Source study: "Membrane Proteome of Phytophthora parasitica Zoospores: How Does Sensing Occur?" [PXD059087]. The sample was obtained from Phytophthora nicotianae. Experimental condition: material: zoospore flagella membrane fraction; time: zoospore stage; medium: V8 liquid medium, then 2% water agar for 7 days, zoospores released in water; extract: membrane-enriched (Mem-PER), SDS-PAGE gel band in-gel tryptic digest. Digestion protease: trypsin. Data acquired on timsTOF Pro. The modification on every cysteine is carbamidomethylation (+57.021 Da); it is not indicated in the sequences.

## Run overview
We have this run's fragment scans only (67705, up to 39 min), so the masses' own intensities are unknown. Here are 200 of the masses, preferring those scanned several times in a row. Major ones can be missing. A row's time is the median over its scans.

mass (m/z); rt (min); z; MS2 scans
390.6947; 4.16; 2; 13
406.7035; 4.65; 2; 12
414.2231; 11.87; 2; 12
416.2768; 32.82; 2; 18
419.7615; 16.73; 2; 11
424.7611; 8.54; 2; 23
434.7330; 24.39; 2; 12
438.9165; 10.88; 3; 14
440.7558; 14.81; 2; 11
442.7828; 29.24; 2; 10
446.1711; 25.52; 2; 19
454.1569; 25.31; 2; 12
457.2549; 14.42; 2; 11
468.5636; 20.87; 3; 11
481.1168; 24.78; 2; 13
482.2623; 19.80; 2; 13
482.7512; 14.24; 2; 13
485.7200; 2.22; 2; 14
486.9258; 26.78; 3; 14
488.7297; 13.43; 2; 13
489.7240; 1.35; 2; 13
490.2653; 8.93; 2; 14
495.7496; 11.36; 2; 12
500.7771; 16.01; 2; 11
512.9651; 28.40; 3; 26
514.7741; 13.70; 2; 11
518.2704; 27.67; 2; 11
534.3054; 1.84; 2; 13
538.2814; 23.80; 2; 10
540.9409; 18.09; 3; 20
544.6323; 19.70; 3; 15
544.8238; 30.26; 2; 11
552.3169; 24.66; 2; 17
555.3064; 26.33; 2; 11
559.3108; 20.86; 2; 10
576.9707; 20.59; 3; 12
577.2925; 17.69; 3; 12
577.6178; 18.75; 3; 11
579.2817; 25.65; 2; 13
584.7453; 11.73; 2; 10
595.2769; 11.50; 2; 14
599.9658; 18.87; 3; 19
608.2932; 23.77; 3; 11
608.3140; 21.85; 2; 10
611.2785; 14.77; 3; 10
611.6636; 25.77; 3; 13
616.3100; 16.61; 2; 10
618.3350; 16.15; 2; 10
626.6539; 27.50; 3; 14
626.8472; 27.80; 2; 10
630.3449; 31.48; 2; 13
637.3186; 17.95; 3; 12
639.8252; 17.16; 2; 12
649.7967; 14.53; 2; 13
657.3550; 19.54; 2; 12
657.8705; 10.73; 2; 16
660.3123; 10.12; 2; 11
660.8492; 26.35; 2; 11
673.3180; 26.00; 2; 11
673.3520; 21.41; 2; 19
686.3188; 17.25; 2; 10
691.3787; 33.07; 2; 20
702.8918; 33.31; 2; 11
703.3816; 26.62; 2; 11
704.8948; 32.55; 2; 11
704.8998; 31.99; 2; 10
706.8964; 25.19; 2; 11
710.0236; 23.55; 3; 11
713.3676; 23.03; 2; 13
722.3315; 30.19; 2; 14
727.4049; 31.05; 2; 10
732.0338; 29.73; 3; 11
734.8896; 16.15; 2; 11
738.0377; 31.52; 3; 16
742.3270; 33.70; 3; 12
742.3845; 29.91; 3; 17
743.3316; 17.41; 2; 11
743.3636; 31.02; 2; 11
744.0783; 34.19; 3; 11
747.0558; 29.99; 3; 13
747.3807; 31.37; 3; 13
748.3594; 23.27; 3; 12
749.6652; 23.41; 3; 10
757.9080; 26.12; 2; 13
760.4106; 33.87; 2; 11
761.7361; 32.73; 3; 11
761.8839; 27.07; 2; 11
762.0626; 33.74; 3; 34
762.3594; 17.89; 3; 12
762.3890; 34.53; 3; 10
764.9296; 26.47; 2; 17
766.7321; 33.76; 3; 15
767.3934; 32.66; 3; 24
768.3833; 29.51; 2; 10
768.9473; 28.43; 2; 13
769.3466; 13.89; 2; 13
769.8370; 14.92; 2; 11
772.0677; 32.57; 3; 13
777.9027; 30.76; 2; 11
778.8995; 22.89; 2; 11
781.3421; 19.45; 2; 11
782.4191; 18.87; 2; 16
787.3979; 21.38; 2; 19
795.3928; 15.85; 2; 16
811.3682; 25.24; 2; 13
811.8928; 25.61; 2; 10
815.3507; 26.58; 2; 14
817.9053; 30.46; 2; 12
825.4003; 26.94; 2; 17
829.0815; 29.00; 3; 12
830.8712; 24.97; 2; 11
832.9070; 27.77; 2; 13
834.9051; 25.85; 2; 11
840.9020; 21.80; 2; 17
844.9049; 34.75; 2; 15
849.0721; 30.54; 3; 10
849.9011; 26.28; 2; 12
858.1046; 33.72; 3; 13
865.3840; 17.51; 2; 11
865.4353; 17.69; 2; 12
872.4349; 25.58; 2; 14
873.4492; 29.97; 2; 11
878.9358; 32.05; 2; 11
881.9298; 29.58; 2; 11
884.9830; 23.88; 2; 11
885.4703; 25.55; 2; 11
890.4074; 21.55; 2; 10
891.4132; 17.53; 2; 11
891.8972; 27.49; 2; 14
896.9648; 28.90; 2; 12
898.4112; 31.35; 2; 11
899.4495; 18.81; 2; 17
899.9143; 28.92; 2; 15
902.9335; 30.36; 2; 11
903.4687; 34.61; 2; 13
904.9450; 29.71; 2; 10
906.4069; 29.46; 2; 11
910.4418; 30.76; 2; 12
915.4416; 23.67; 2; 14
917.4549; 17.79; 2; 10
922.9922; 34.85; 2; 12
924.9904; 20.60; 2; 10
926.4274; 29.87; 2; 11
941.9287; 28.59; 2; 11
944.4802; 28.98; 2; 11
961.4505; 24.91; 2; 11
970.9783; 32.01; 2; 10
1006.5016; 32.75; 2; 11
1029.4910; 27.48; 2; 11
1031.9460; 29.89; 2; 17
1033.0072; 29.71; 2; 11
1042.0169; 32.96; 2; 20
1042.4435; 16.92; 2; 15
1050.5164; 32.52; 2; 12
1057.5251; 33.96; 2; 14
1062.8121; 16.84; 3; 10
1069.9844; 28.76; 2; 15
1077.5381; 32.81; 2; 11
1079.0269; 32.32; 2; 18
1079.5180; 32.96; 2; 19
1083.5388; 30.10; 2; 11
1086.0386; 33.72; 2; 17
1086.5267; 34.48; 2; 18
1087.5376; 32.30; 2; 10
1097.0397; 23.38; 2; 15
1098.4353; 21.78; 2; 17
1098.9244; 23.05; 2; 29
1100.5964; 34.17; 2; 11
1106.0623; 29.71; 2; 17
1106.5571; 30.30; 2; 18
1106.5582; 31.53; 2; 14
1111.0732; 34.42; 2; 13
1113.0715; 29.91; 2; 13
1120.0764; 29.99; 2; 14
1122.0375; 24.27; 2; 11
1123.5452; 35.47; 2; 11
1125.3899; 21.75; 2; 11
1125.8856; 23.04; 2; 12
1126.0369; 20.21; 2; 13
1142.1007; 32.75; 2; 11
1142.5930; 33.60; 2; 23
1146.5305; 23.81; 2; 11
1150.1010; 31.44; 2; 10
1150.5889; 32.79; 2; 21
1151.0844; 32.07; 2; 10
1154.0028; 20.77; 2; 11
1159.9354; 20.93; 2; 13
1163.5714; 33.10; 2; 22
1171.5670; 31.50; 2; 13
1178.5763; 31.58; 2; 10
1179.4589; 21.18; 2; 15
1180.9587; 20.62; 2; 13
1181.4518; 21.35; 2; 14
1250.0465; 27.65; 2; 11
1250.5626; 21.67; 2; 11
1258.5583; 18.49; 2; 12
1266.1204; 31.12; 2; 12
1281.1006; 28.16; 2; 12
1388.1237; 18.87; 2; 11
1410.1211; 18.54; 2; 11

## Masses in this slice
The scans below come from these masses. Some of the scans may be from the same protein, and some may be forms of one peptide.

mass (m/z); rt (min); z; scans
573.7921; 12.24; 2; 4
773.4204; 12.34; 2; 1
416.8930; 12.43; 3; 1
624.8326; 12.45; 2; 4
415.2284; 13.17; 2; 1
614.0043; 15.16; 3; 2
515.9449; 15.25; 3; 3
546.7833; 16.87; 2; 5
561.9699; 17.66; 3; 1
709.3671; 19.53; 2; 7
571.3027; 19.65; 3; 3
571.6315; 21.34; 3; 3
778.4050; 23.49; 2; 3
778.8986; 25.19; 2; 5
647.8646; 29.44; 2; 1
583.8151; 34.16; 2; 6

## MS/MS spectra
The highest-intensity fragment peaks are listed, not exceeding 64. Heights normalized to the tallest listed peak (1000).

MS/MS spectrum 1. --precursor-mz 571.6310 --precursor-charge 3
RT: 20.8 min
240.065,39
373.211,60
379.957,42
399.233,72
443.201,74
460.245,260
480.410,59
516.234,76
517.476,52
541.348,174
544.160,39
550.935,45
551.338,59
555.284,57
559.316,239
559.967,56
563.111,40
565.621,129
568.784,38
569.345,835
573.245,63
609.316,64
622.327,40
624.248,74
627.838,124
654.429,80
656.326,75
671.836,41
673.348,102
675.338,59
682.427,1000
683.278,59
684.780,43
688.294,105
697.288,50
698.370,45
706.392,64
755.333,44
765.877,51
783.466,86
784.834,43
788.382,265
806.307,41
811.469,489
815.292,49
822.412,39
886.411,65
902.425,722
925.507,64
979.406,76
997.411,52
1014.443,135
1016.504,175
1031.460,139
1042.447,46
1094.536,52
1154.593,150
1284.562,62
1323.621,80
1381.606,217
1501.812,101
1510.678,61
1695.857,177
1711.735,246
Proposed peptide: RLEGLLENDNVSPQ[Deamidated]K
Confidence: 0.98
Runners-up: none
From: protein disulfide-isomerase (L916_06093, W2JAB3)
Ion assignments: 373.211 (y3); 460.245 (y4); 559.316 (y5); 673.348 (y6); 788.382 (y7); 902.425 (y8); 1031.460 (y9); 516.234 (y9 2+); 399.233 (b3); 569.345 (b5); 682.427 (b6); 811.469 (b7); 925.507 (b8); 1154.593 (b10); 656.326 (y6-NH3); 443.201 (y8-NH3 2+); 1014.443 (y9-NH3); 551.338 (b5-H2O); 568.784 (b10-H2O 2+); 541.348 (a5); 654.429 (a6); 565.621 (prec-H2O 3+)

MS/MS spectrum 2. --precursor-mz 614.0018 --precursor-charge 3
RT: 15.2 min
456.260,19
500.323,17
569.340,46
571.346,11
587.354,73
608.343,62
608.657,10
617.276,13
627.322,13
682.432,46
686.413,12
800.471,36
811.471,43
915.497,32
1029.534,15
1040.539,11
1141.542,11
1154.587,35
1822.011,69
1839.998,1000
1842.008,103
Against scan 1, the neutral mass is about 127.11 Da heavier. Recurring here: that scan's b5, b6, b7 and b10. Moved by the same mass: scan 1's y3 to 500.323 (y4 here), y4 to 587.354 (y5 here), y5 to 686.413 (y6 here), y6 to 800.471 (y7 here), y7 to 915.497 (y8 here).
Proposed peptide: RLEGLLENDNVSPQKK
Confidence: 0.99
Runners-up: none
From: protein disulfide-isomerase (L916_06093, W2JAB3)
Ion assignments: 500.323 (y4); 587.354 (y5); 686.413 (y6); 800.471 (y7); 915.497 (y8); 1029.534 (y9); 456.260 (b4); 569.340 (b5); 682.432 (b6); 811.471 (b7); 1040.539 (b9); 1154.587 (b10); 627.322 (b11 2+); 1141.542 (y10-NH3); 1839.998 (prec)

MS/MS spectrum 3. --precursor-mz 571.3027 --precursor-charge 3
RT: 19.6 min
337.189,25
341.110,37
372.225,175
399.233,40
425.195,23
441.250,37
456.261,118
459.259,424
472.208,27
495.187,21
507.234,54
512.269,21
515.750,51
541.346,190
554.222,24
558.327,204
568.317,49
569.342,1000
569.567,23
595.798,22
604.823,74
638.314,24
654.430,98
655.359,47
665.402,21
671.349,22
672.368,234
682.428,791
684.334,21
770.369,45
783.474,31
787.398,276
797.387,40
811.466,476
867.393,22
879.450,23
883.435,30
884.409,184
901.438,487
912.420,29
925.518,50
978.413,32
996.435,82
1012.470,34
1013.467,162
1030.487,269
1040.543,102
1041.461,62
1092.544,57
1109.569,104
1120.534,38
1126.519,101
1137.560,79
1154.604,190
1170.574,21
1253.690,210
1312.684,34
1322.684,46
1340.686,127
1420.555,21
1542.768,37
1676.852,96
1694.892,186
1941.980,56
Against scan 1, the neutral mass is about 0.98 Da lighter. The peaks in common include that scan's b3, b5, b6, b7 and b8. Moved by the same mass: scan 1's y3 to 372.225, y4 to 459.259, y5 to 558.327, y6 to 672.368, y7 to 787.398.
Proposed peptide: RLEGLLENDNVSPQK
Confidence: 0.99
Runners-up: none
From: protein disulfide-isomerase (L916_06093, W2JAB3)
Ion assignments: 372.225 (y3); 459.259 (y4); 558.327 (y5); 672.368 (y6); 787.398 (y7); 901.438 (y8); 1030.487 (y9); 515.750 (y9 2+); 399.233 (b3); 456.261 (b4); 569.342 (b5); 682.428 (b6); 811.466 (b7); 925.518 (b8); 1040.543 (b9); 1340.686 (b12); 441.250 (y4-H2O); 770.369 (y7-NH3); 883.435 (y8-H2O); 884.409 (y8-NH3); 1012.470 (y9-H2O); 1013.467 (y9-NH3); 507.234 (y9-NH3 2+); 665.402 (b6-NH3); 512.269 (b9-NH3 2+); 1137.560 (b10-NH3); 1322.684 (b12-H2O); 541.346 (a5); 654.430 (a6); 783.474 (a7); 1312.684 (a12); 472.208 (int LEND)

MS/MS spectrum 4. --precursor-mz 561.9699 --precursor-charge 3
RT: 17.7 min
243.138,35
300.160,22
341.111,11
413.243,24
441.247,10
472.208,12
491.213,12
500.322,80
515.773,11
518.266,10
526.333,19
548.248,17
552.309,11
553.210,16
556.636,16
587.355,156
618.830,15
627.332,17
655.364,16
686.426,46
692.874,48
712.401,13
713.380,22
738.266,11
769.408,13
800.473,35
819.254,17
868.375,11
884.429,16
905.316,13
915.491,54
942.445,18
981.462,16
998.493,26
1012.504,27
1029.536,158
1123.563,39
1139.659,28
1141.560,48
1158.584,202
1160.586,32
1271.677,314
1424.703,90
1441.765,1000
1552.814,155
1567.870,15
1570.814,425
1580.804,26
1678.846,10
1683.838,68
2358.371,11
Relative to scan 2, this peptide measures about 156.10 Da lighter. Shared peaks include scan 2's y4, y5, y6, y7, y8 and y9. Moved by the same mass: that scan's b4 to 300.160 (b3 here), b5 to 413.243 (b4 here), b6 to 526.333 (b5 here), b7 to 655.364 (b6 here), b9 to 884.429 (b8 here).
Proposed peptide: LEGLLENDNVSPQKK
Confidence: 0.99
Runners-up: none
From: protein disulfide-isomerase (L916_06093, W2JAB3)
Ion assignments: 500.322 (y4); 587.355 (y5); 686.426 (y6); 800.473 (y7); 915.491 (y8); 1029.536 (y9); 1158.584 (y10); 1271.677 (y11); 692.874 (y12 2+); 1441.765 (y13); 1570.814 (y14); 243.138 (b2); 300.160 (b3); 413.243 (b4); 526.333 (b5); 655.364 (b6); 769.408 (b7); 884.429 (b8); 998.493 (b9); 1012.504 (y9-NH3); 1141.560 (y10-NH3); 627.332 (y11-H2O 2+); 1552.814 (y14-H2O); 981.462 (b9-NH3); 441.247 (int SPQK); 472.208 (int LEND)

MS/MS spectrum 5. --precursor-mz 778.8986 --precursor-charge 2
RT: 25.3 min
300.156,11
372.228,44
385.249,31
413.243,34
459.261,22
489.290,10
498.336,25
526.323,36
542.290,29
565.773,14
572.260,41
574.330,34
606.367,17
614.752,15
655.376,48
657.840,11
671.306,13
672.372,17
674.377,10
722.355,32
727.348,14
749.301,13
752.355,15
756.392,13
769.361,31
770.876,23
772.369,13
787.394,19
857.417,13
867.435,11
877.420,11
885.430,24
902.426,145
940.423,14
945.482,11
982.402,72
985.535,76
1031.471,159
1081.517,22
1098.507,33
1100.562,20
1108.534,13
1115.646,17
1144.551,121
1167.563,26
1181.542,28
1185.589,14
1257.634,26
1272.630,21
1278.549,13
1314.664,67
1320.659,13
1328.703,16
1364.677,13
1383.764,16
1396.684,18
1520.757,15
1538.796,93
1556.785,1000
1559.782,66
Against scan 1, this peptide measures about 156.09 Da lighter. Recurring here: that scan's y8 and y9. Moved by the same mass: scan 1's b7 to 655.376 (b6 here).
Proposed peptide: LEGLLEN[Deamidated]DNVSPQK
Confidence: 0.99
Runners-up: none
From: protein disulfide-isomerase (L916_06093, W2JAB3)
Ion assignments: 372.228 (y3); 459.261 (y4); 672.372 (y6); 787.394 (y7); 902.426 (y8); 1031.471 (y9); 1144.551 (y10); 1257.634 (y11); 1314.664 (y12); 657.840 (y12 2+); 722.355 (y13 2+); 300.156 (b3); 413.243 (b4); 526.323 (b5); 655.376 (b6); 885.430 (b8); 1185.589 (b11); 1081.517 (b10-NH3); 1167.563 (b11-H2O); 385.249 (a4); 1556.785 (prec)

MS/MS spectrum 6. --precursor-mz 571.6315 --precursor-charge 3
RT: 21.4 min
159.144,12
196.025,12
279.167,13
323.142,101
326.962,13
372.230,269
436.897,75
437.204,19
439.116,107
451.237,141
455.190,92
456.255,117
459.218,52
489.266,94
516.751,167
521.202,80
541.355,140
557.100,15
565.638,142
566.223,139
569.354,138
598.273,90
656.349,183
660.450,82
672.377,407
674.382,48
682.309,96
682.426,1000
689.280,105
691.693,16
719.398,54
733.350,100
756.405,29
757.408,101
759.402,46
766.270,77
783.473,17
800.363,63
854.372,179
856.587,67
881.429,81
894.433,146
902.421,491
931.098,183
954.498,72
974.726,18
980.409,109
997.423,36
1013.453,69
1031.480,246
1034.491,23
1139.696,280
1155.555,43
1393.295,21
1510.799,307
The same precursor as scan 1. A modification may sit on another residue here, which would move the fragments between the two sites. Shared peaks include scan 1's b6, y8 and y9.
Proposed peptide: RLEGLLEN[Deamidated]DNVSPQK
Confidence: 0.70
Runners-up: RLEGLLENDN[Deamidated]VSPQK (0.05)
From: protein disulfide-isomerase (L916_06093, W2JAB3), if the peptide is right
Ion assignments for the leading candidate: 372.230 (y3); 672.377 (y6); 902.421 (y8); 1031.480 (y9); 456.255 (b4); 682.426 (b6); 1155.555 (b10); 1013.453 (y9-H2O); 565.638 (prec-H2O 3+)

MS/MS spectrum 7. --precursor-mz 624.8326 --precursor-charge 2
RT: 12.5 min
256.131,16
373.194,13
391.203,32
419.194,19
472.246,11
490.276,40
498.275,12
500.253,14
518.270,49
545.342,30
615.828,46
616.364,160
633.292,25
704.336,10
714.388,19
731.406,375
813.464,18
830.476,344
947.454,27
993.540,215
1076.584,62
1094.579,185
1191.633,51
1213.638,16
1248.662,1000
Proposed peptide: GPTYVDAEIKR
Confidence: 0.99
Runners-up: none
From: protein disulfide-isomerase (L916_06093, W2JAB3)
Ion assignments: 545.342 (y4); 731.406 (y6); 830.476 (y7); 993.540 (y8); 1094.579 (y9); 1191.633 (y10); 256.131 (b3); 419.194 (b4); 518.270 (b5); 633.292 (b6); 704.336 (b7); 714.388 (y6-NH3); 1076.584 (y9-H2O); 500.253 (b5-H2O); 615.828 (prec-H2O 2+); 1248.662 (prec)

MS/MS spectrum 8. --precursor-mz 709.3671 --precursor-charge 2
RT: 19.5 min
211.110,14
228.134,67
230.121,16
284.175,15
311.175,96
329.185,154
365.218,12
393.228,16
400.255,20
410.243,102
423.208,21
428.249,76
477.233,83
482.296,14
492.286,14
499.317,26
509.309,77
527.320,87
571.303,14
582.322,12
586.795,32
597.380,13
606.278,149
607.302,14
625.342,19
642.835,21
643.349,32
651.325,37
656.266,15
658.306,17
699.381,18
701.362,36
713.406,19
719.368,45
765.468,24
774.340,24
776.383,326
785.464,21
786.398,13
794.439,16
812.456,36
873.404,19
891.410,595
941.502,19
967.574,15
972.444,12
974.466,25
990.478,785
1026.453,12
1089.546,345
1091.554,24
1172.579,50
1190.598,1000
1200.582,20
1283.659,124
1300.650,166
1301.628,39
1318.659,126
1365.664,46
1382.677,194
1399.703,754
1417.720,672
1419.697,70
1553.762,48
Proposed peptide: VQTVVDGLEGSDAK
Confidence: 0.99
Runners-up: none
From: protein disulfide-isomerase (L916_06093, W2JAB3)
Ion assignments: 477.233 (y5); 606.278 (y6); 719.368 (y7); 776.383 (y8); 891.410 (y9); 990.478 (y10); 1089.546 (y11); 1190.598 (y12); 1318.659 (y13); 228.134 (b2); 329.185 (b3); 428.249 (b4); 527.320 (b5); 699.381 (b7); 812.456 (b8); 941.502 (b9); 1200.582 (b12); 701.362 (y7-H2O); 873.404 (y9-H2O); 1172.579 (y12-H2O); 586.795 (y12-H2O 2+); 1300.650 (y13-H2O); 1301.628 (y13-NH3); 651.325 (y13-NH3 2+); 211.110 (b2-NH3); 311.175 (b3-H2O); 410.243 (b4-H2O); 509.309 (b5-H2O); 794.439 (b8-H2O); 400.255 (a4); 1417.720 (prec)

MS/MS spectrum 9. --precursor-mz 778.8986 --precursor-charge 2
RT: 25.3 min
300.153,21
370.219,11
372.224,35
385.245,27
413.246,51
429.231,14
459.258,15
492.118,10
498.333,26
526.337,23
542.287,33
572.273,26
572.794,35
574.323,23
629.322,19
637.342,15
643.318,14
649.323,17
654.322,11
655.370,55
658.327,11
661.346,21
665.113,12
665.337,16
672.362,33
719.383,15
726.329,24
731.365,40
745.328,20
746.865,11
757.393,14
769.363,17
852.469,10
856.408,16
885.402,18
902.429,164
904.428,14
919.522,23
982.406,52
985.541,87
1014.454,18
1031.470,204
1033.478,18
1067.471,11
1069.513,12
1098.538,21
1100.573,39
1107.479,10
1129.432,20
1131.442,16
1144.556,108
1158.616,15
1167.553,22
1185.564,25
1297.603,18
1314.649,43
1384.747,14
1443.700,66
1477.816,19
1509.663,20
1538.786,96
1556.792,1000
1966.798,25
The same precursor as scan 5 and at about the same time. The peaks in common include that scan's b11, y3, y4, y6, y8, y9, y10 and y12.
Proposed peptide: LEGLLEN[Deamidated]DNVSPQK
Confidence: 0.55
Runners-up: LEGLLENDN[Deamidated]VSPQK (0.35)
From: protein disulfide-isomerase (L916_06093, W2JAB3)
Ion assignments for the leading candidate: 372.224 (y3); 459.258 (y4); 672.362 (y6); 902.429 (y8); 1031.470 (y9); 1144.556 (y10); 629.322 (y11 2+); 1314.649 (y12); 1443.700 (y13); 300.153 (b3); 413.246 (b4); 655.370 (b6); 1098.538 (b10); 1185.564 (b11); 885.402 (y8-NH3); 1014.454 (y9-NH3); 649.323 (y12-NH3 2+); 1167.553 (b11-H2O); 385.245 (a4); 1556.792 (prec)

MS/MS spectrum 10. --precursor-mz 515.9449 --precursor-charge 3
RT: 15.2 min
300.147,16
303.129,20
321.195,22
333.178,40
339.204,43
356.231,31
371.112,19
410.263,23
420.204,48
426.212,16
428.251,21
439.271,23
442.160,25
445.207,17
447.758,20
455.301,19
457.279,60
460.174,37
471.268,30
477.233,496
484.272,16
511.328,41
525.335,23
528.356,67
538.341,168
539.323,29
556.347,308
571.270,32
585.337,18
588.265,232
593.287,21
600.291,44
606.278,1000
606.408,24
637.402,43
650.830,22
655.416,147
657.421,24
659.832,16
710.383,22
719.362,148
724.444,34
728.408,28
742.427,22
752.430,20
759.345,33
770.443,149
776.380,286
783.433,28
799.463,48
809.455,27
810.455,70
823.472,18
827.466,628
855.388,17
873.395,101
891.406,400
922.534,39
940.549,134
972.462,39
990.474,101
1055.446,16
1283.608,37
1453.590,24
Compared with scan 8, the neutral mass is about 128.09 Da heavier. Recurring here: that scan's y5, y6, y7, y8, y9 and y10. Moved by the same mass: scan 8's b2 to 356.231 (b3 here), b3 to 457.279 (b4 here), b4 to 556.347 (b5 here), b5 to 655.416 (b6 here), b7 to 827.466 (b8 here).
Proposed peptide: KVQTVVDGLEGSDAK
Confidence: 0.99
Runners-up: none
From: protein disulfide-isomerase (L916_06093, W2JAB3)
Ion assignments: 333.178 (y3); 477.233 (y5); 606.278 (y6); 719.362 (y7); 776.380 (y8); 891.406 (y9); 990.474 (y10); 659.832 (y13 2+); 356.231 (b3); 457.279 (b4); 556.347 (b5); 655.416 (b6); 770.443 (b7); 827.466 (b8); 940.549 (b9); 588.265 (y6-H2O); 873.395 (y9-H2O); 972.462 (y10-H2O); 650.830 (y13-H2O 2+); 339.204 (b3-NH3); 439.271 (b4-H2O); 538.341 (b5-H2O); 539.323 (b5-NH3); 637.402 (b6-H2O); 752.430 (b7-H2O); 809.455 (b8-H2O); 922.534 (b9-H2O); 528.356 (a5); 428.251 (int VQTV)

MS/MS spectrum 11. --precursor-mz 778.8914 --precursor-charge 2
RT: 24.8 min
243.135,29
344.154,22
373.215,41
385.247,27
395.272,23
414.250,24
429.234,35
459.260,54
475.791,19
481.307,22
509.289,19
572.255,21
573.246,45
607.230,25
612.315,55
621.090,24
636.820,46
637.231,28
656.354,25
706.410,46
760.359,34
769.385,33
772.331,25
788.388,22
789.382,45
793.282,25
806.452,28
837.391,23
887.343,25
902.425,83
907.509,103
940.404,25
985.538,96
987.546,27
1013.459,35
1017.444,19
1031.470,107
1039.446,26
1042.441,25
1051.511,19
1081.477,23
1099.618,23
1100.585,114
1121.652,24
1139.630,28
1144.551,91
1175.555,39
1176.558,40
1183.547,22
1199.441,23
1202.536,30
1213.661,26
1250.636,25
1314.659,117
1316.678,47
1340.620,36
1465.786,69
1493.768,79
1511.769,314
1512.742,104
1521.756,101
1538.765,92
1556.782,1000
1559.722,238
Proposed peptide: LEGLLENDN[Deamidated]VSPQK
Confidence: 0.45
Runners-up: LEGLLEN[Deamidated]DNVSPQK (0.25); LEGLLENDNVSPQ[Deamidated]K (0.15)
From: protein disulfide-isomerase (L916_06093, W2JAB3)
Ion assignments for the leading candidate: 459.260 (y4); 788.388 (y7); 902.425 (y8); 1031.470 (y9); 1144.551 (y10); 1314.659 (y12); 243.135 (b2); 1013.459 (y9-H2O); 1556.782 (prec)

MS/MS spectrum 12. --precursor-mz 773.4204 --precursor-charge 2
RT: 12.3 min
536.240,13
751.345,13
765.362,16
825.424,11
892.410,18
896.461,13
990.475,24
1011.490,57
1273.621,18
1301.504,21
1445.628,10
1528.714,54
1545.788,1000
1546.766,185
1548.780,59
Proposed peptide: KVQTVVDGLEGSDAK
Confidence: 0.60
Runners-up: none
From: protein disulfide-isomerase (L916_06093, W2JAB3), if the peptide is right
Ion assignments: 990.475 (y10)

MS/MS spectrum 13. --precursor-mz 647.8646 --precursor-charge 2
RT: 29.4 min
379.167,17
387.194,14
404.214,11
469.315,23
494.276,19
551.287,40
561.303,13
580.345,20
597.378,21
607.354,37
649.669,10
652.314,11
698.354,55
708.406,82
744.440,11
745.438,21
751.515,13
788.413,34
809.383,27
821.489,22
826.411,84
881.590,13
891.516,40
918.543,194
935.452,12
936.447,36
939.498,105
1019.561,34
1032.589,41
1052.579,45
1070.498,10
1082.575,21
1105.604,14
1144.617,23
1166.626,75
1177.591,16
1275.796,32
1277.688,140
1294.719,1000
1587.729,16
Proposed peptide: KNILQFFQEK
Confidence: 0.99
Runners-up: none
From: protein disulfide-isomerase (L916_06093, W2JAB3)
Ion assignments: 404.214 (y3); 551.287 (y4); 698.354 (y5); 826.411 (y6); 939.498 (y7); 1052.579 (y8); 1166.626 (y9); 469.315 (b4); 597.378 (b5); 744.440 (b6); 891.516 (b7); 1019.561 (b8); 387.194 (y3-NH3); 809.383 (y6-NH3); 580.345 (b5-NH3); 1294.719 (prec)

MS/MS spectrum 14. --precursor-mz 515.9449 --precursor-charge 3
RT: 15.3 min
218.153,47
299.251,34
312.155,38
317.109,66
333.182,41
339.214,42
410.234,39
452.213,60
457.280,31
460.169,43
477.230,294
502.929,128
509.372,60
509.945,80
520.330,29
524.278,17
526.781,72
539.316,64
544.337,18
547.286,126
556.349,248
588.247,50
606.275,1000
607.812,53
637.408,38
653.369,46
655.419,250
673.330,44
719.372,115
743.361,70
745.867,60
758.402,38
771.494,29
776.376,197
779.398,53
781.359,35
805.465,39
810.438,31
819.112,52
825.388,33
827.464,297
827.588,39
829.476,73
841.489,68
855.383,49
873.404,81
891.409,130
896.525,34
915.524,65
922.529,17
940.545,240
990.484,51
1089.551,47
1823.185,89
The same precursor as scan 10 and at about the same time. Shared peaks include scan 10's b9, y3, y5, y6, y7, y8, y9 and y10.
Proposed peptide: KVQTVVDGLEGSDAK
Confidence: 0.99
Runners-up: none
From: protein disulfide-isomerase (L916_06093, W2JAB3)
Ion assignments: 218.153 (y2); 333.182 (y3); 477.230 (y5); 606.275 (y6); 719.372 (y7); 776.376 (y8); 891.409 (y9); 990.484 (y10); 1089.551 (y11); 457.280 (b4); 556.349 (b5); 655.419 (b6); 827.464 (b8); 940.545 (b9); 873.404 (y9-H2O); 539.316 (b5-NH3); 637.408 (b6-H2O); 810.438 (b8-NH3); 922.529 (b9-H2O); 526.781 (b10-NH3 2+); 509.945 (prec-H2O 3+)

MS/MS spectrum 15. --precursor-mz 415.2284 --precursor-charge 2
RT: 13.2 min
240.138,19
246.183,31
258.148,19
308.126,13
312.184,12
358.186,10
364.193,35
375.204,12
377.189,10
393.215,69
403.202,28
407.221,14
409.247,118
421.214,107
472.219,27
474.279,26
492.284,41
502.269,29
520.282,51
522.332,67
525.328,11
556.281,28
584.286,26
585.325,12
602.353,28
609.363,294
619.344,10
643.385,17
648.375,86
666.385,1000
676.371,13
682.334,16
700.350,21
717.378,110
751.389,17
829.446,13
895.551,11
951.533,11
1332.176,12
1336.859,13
Proposed peptide: YGSLYVK
Confidence: 0.99
Runners-up: none
From: protein disulfide-isomerase (L916_06093, W2JAB3)
Ion assignments: 246.183 (y2); 409.247 (y3); 522.332 (y4); 609.363 (y5); 666.385 (y6); 308.126 (b3); 421.214 (b4); 648.375 (y6-H2O); 403.202 (b4-H2O); 393.215 (a4); 829.446 (prec); 240.138 (int GSL-H2O); 258.148 (int GSL)

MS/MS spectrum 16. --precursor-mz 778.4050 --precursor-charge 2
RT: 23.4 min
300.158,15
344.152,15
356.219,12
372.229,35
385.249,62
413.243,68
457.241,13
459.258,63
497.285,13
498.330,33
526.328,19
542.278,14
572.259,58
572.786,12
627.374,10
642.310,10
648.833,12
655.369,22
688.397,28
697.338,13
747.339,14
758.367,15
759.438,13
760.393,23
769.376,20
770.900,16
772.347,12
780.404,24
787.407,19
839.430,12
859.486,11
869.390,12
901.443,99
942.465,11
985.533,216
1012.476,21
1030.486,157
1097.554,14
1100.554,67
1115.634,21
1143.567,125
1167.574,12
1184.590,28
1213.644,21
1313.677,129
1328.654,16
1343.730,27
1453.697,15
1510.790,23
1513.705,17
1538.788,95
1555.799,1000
Relative to scan 5, this peptide measures about 0.99 Da lighter. Recurring here: scan 5's b3, b4, b5, b6, y3, y4 and y7. Moved by the same mass: scan 5's b11 to 1184.590, y8 to 901.443, y9 to 1030.486, y10 to 1143.567, y12 to 1313.677.
Proposed peptide: LEGLLENDNVSPQK
Confidence: 0.99
Runners-up: none
From: protein disulfide-isomerase (L916_06093, W2JAB3)
Ion assignments: 372.229 (y3); 459.258 (y4); 787.407 (y7); 901.443 (y8); 1030.486 (y9); 1143.567 (y10); 1313.677 (y12); 300.158 (b3); 413.243 (b4); 526.328 (b5); 655.369 (b6); 1097.554 (b10); 1184.590 (b11); 1012.476 (y9-H2O); 648.833 (y12-NH3 2+); 1167.574 (b11-NH3); 385.249 (a4); 498.330 (a5); 627.374 (a6); 1555.799 (prec); 356.219 (int LLE)
Apparently also in the isolation window: VEDIDPEAAQAGLTK/2 at m/z 778.90, with 572.259 (b5); 759.438 (y8); 869.390 (b8); 985.533 (y10); 1213.644 (y12)

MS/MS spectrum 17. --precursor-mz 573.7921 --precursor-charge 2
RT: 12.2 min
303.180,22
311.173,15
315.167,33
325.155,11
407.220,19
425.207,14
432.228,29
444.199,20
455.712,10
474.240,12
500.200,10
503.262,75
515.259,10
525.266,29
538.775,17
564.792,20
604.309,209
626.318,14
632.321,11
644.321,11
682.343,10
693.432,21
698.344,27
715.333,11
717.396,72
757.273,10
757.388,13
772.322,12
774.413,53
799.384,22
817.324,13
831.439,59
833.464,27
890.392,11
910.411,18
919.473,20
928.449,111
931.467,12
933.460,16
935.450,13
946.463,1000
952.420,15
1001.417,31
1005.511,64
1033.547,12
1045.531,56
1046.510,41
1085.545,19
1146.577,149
Proposed peptide: TVDGGLTAEAGR
Confidence: 0.99
Runners-up: none
From: protein disulfide-isomerase (L916_06093, W2JAB3)
Ion assignments: 303.180 (y3); 432.228 (y4); 503.262 (y5); 604.309 (y6); 717.396 (y7); 774.413 (y8); 831.439 (y9); 946.463 (y10); 1045.531 (y11); 644.321 (b7); 757.388 (y8-NH3); 407.220 (y9-H2O 2+); 928.449 (y10-H2O); 525.266 (b6-H2O); 626.318 (b7-H2O); 564.792 (prec-H2O 2+); 1146.577 (prec)

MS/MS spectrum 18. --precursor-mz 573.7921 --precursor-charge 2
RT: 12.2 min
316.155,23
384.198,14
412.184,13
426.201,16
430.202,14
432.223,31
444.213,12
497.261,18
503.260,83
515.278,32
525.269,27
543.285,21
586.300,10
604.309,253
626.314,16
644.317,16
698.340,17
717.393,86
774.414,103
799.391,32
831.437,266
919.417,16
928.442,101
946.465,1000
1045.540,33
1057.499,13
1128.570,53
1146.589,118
Same precursor as scan 17 and at about the same time. Shared peaks include that scan's y4, y5, y6, y7, y8, y9, y10 and y11.
Proposed peptide: TVDGGLTAEAGR
Confidence: 0.99
Runners-up: none
From: protein disulfide-isomerase (L916_06093, W2JAB3)
Ion assignments: 432.223 (y4); 503.260 (y5); 604.309 (y6); 717.393 (y7); 774.414 (y8); 831.437 (y9); 946.465 (y10); 1045.540 (y11); 316.155 (b3); 543.285 (b6); 586.300 (y6-H2O); 412.184 (b5-H2O); 525.269 (b6-H2O); 626.314 (b7-H2O); 1146.589 (prec)

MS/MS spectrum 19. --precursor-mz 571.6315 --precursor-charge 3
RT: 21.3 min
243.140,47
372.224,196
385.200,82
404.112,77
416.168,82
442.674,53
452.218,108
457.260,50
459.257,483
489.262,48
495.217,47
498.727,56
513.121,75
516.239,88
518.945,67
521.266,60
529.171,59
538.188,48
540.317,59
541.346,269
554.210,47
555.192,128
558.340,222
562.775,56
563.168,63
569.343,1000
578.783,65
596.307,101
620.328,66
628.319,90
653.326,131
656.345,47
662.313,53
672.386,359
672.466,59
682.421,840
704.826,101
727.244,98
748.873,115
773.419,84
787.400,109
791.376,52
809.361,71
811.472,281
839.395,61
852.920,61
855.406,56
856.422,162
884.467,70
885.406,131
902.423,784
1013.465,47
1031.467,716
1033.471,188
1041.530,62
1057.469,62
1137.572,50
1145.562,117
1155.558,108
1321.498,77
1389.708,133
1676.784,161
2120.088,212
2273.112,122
Same precursor as scan 1. A modification may sit on another residue here, which would move the fragments between the two sites. Shared peaks include that scan's b5, b6, b7, y8, y9 and y9 2+.
Proposed peptide: RLEGLLEN[Deamidated]DNVSPQK
Confidence: 0.98
Runners-up: none
From: protein disulfide-isomerase (L916_06093, W2JAB3)
Ion assignments: 372.224 (y3); 459.257 (y4); 787.400 (y7); 902.423 (y8); 1031.467 (y9); 516.239 (y9 2+); 569.343 (b5); 682.421 (b6); 811.472 (b7); 1041.530 (b9); 521.266 (b9 2+); 1155.558 (b10); 540.317 (y5-H2O); 385.200 (y7-H2O 2+); 885.406 (y8-NH3); 1013.465 (y9-H2O); 1137.572 (b10-H2O); 541.346 (a5)

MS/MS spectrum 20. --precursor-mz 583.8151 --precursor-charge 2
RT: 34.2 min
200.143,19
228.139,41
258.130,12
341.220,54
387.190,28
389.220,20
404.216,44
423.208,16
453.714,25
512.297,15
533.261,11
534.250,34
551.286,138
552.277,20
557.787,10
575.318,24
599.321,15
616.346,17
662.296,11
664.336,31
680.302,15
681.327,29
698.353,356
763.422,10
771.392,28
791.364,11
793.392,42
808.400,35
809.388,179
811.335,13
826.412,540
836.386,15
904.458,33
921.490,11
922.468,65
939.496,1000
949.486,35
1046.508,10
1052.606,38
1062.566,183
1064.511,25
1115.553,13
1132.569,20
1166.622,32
Compared with scan 13, the neutral mass is about 128.10 Da lighter. Shared peaks include that scan's y3, y4, y5, y6 and y7. Shifted by that mass: that scan's b4 to 341.220 (b3 here), b6 to 616.346 (b5 here), b7 to 763.422 (b6 here).
Proposed peptide: NILQFFQEK
Confidence: 0.99
Runners-up: none
From: protein disulfide-isomerase (L916_06093, W2JAB3)
Ion assignments: 404.216 (y3); 551.286 (y4); 698.353 (y5); 826.412 (y6); 939.496 (y7); 341.220 (b3); 616.346 (b5); 763.422 (b6); 387.190 (y3-NH3); 681.327 (y5-NH3); 808.400 (y6-H2O); 809.388 (y6-NH3); 921.490 (y7-H2O); 922.468 (y7-NH3); 599.321 (b5-NH3); 200.143 (a2); 1166.622 (prec); 389.220 (int LQF)

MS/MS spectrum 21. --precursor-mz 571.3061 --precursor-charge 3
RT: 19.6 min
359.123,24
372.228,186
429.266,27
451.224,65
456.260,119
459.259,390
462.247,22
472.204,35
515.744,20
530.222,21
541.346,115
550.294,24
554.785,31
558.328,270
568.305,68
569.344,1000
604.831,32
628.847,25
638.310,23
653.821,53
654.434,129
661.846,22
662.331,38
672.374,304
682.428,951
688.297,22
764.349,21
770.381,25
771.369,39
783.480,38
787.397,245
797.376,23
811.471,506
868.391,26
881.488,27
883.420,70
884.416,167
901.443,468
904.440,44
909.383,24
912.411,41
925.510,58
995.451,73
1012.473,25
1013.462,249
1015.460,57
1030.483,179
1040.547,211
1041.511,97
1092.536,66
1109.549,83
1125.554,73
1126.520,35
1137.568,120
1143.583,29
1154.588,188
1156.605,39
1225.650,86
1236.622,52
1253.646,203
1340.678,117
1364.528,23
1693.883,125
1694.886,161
Same precursor as scan 3 and at about the same time. The peaks in common include scan 3's y3, y4, y5, y6, y7, y8, y9 and y9 2+.
Proposed peptide: RLEGLLENDNVSPQK
Confidence: 0.99
Runners-up: none
From: protein disulfide-isomerase (L916_06093, W2JAB3)
Ion assignments: 372.228 (y3); 459.259 (y4); 558.328 (y5); 672.374 (y6); 787.397 (y7); 901.443 (y8); 451.224 (y8 2+); 1030.483 (y9); 515.744 (y9 2+); 1143.583 (y10); 456.260 (b4); 569.344 (b5); 682.428 (b6); 811.471 (b7); 925.510 (b8); 1040.547 (b9); 1154.588 (b10); 1253.646 (b11); 1340.678 (b12); 770.381 (y7-NH3); 883.420 (y8-H2O); 884.416 (y8-NH3); 1012.473 (y9-H2O); 1013.462 (y9-NH3); 1125.554 (y10-H2O); 1137.568 (b10-NH3); 1236.622 (b11-NH3); 661.846 (b12-H2O 2+); 662.331 (b12-NH3 2+); 541.346 (a5); 654.434 (a6); 783.480 (a7); 359.123 (int END); 472.204 (int LEND)

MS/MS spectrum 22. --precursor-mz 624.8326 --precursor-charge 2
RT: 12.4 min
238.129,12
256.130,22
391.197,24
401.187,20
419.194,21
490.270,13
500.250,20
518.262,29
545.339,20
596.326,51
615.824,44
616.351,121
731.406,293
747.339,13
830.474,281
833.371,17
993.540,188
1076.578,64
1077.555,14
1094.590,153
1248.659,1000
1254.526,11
The same precursor as scan 7 and at about the same time. Shared peaks include scan 7's b3, b4, b5, y4, y6, y7, y8 and y9.
Proposed peptide: GPTYVDAEIKR
Confidence: 0.99
Runners-up: none
From: protein disulfide-isomerase (L916_06093, W2JAB3)
Ion assignments: 545.339 (y4); 731.406 (y6); 830.474 (y7); 993.540 (y8); 1094.590 (y9); 596.326 (y10 2+); 256.130 (b3); 419.194 (b4); 518.262 (b5); 833.371 (b8); 1076.578 (y9-H2O); 1077.555 (y9-NH3); 401.187 (b4-H2O); 500.250 (b5-H2O); 391.197 (a4); 490.270 (a5); 615.824 (prec-H2O 2+); 1248.659 (prec)

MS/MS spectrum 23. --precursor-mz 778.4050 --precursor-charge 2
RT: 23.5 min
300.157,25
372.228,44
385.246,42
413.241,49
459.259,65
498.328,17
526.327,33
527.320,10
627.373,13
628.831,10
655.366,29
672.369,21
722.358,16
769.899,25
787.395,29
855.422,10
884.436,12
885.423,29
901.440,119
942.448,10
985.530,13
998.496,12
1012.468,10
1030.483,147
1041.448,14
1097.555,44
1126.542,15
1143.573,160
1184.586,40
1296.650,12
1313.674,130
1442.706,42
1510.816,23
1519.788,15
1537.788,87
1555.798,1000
Same precursor as scan 16 and at about the same time. Shared peaks include scan 16's b11, y3, y4, y7, y8, y9, y10 and y12.
Proposed peptide: LEGLLENDNVSPQK
Confidence: 0.99
Runners-up: none
From: protein disulfide-isomerase (L916_06093, W2JAB3)
Ion assignments: 372.228 (y3); 459.259 (y4); 672.369 (y6); 787.395 (y7); 901.440 (y8); 1030.483 (y9); 1143.573 (y10); 628.831 (y11 2+); 1313.674 (y12); 1442.706 (y13); 300.157 (b3); 413.241 (b4); 526.327 (b5); 655.366 (b6); 884.436 (b8); 998.496 (b9); 1097.555 (b10); 1184.586 (b11); 1012.468 (y9-H2O); 1126.542 (y10-NH3); 1296.650 (y12-NH3); 385.246 (a4); 498.328 (a5); 627.373 (a6); 769.899 (prec-NH3 2+); 1555.798 (prec)

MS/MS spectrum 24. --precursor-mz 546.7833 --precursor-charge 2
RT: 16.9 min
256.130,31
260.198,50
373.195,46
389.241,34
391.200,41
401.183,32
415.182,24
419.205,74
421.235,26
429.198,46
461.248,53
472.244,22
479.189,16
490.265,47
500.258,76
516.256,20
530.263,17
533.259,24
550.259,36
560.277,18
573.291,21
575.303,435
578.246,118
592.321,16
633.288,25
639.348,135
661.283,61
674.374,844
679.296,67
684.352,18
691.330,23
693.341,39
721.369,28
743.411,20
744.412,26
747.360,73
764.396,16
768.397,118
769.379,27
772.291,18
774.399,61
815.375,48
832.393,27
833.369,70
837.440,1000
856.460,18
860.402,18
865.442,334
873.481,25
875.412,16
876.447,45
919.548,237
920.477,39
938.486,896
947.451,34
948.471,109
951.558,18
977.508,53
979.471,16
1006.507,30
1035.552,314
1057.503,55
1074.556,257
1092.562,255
Relative to scan 7, this peptide measures about 156.10 Da lighter. Shared peaks include that scan's b3 and b6. Moved by the same mass: that scan's y4 to 389.241 (y3 here), y6 to 575.303 (y5 here), y7 to 674.374 (y6 here), y8 to 837.440 (y7 here), y9 to 938.486 (y8 here).
Proposed peptide: GPTYVDAEIK
Confidence: 0.99
Runners-up: none
From: protein disulfide-isomerase (L916_06093, W2JAB3)
Ion assignments: 260.198 (y2); 389.241 (y3); 575.303 (y5); 674.374 (y6); 837.440 (y7); 938.486 (y8); 256.130 (b3); 633.288 (b6); 833.369 (b8); 920.477 (y8-H2O); 401.183 (b4-H2O); 1092.562 (prec); 415.182 (int VDAE); 429.198 (int DAEI)

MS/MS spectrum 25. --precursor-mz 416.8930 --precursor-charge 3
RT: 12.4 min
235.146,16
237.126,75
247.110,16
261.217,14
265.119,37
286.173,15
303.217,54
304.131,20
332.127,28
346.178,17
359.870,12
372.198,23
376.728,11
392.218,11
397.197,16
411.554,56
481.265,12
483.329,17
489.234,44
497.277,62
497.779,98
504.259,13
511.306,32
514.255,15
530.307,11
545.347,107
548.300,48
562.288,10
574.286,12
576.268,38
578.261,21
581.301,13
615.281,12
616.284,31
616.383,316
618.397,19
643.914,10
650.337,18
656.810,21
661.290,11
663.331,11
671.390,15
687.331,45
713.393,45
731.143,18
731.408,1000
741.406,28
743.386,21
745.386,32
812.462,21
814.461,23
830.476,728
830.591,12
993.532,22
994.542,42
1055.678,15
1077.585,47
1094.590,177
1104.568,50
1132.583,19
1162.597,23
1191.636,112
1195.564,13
Same neutral mass as scan 7, in a different charge state and at about the same time. Recurring here: that scan's y4, y6, y7, y8, y9 and y10.
Proposed peptide: GPTYVDAEIKR
Confidence: 0.99
Runners-up: none
From: protein disulfide-isomerase (L916_06093, W2JAB3)
Ion assignments: 303.217 (y2); 545.347 (y4); 616.383 (y5); 731.408 (y6); 830.476 (y7); 993.532 (y8); 497.277 (y8 2+); 1094.590 (y9); 1191.636 (y10); 713.393 (y6-H2O); 812.462 (y7-H2O); 615.281 (b6-H2O); 237.126 (int TY-CO); 247.110 (int TY-H2O); 265.119 (int TY); 576.268 (int PTYVD)

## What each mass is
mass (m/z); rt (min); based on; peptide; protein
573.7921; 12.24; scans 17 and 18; TVDGGLTAEAGR; protein disulfide-isomerase (W2JAB3)
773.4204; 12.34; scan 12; KVQTVVDGLEGSDAK (uncertain); protein disulfide-isomerase (W2JAB3), if the peptide is right
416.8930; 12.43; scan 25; GPTYVDAEIKR; protein disulfide-isomerase (W2JAB3)
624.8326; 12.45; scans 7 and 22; GPTYVDAEIKR; protein disulfide-isomerase (W2JAB3)
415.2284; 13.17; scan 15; YGSLYVK; protein disulfide-isomerase (W2JAB3)
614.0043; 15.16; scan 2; RLEGLLENDNVSPQKK; protein disulfide-isomerase (W2JAB3)
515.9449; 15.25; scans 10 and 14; KVQTVVDGLEGSDAK; protein disulfide-isomerase (W2JAB3)
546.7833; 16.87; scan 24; GPTYVDAEIK; protein disulfide-isomerase (W2JAB3)
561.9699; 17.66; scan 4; LEGLLENDNVSPQKK; protein disulfide-isomerase (W2JAB3)
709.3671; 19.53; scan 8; VQTVVDGLEGSDAK; protein disulfide-isomerase (W2JAB3)
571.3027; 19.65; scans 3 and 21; RLEGLLENDNVSPQK; protein disulfide-isomerase (W2JAB3)
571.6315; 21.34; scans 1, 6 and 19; RLEGLLEN[Deamidated]DNVSPQK; protein disulfide-isomerase (W2JAB3)
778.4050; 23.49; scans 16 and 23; LEGLLENDNVSPQK; protein disulfide-isomerase (W2JAB3)
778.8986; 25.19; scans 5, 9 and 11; LEGLLEN[Deamidated]DNVSPQK; protein disulfide-isomerase (W2JAB3)
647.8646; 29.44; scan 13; KNILQFFQEK; protein disulfide-isomerase (W2JAB3)
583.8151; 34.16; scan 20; NILQFFQEK; protein disulfide-isomerase (W2JAB3)

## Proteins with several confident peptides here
- Scans 1, 2, 3, 4, 5, 7, 8, 9, 10, 11, 13, 14, 15, 16, 17, 18, 19, 20, 21, 22, 23, 24 and 25: 12 peptides of protein disulfide-isomerase (L916_06093, W2JAB3). These scans cover residues 252-263, 284-305, 314-339 and 346-355 of its 362 residues. Scans 6 and 12 may belong here too.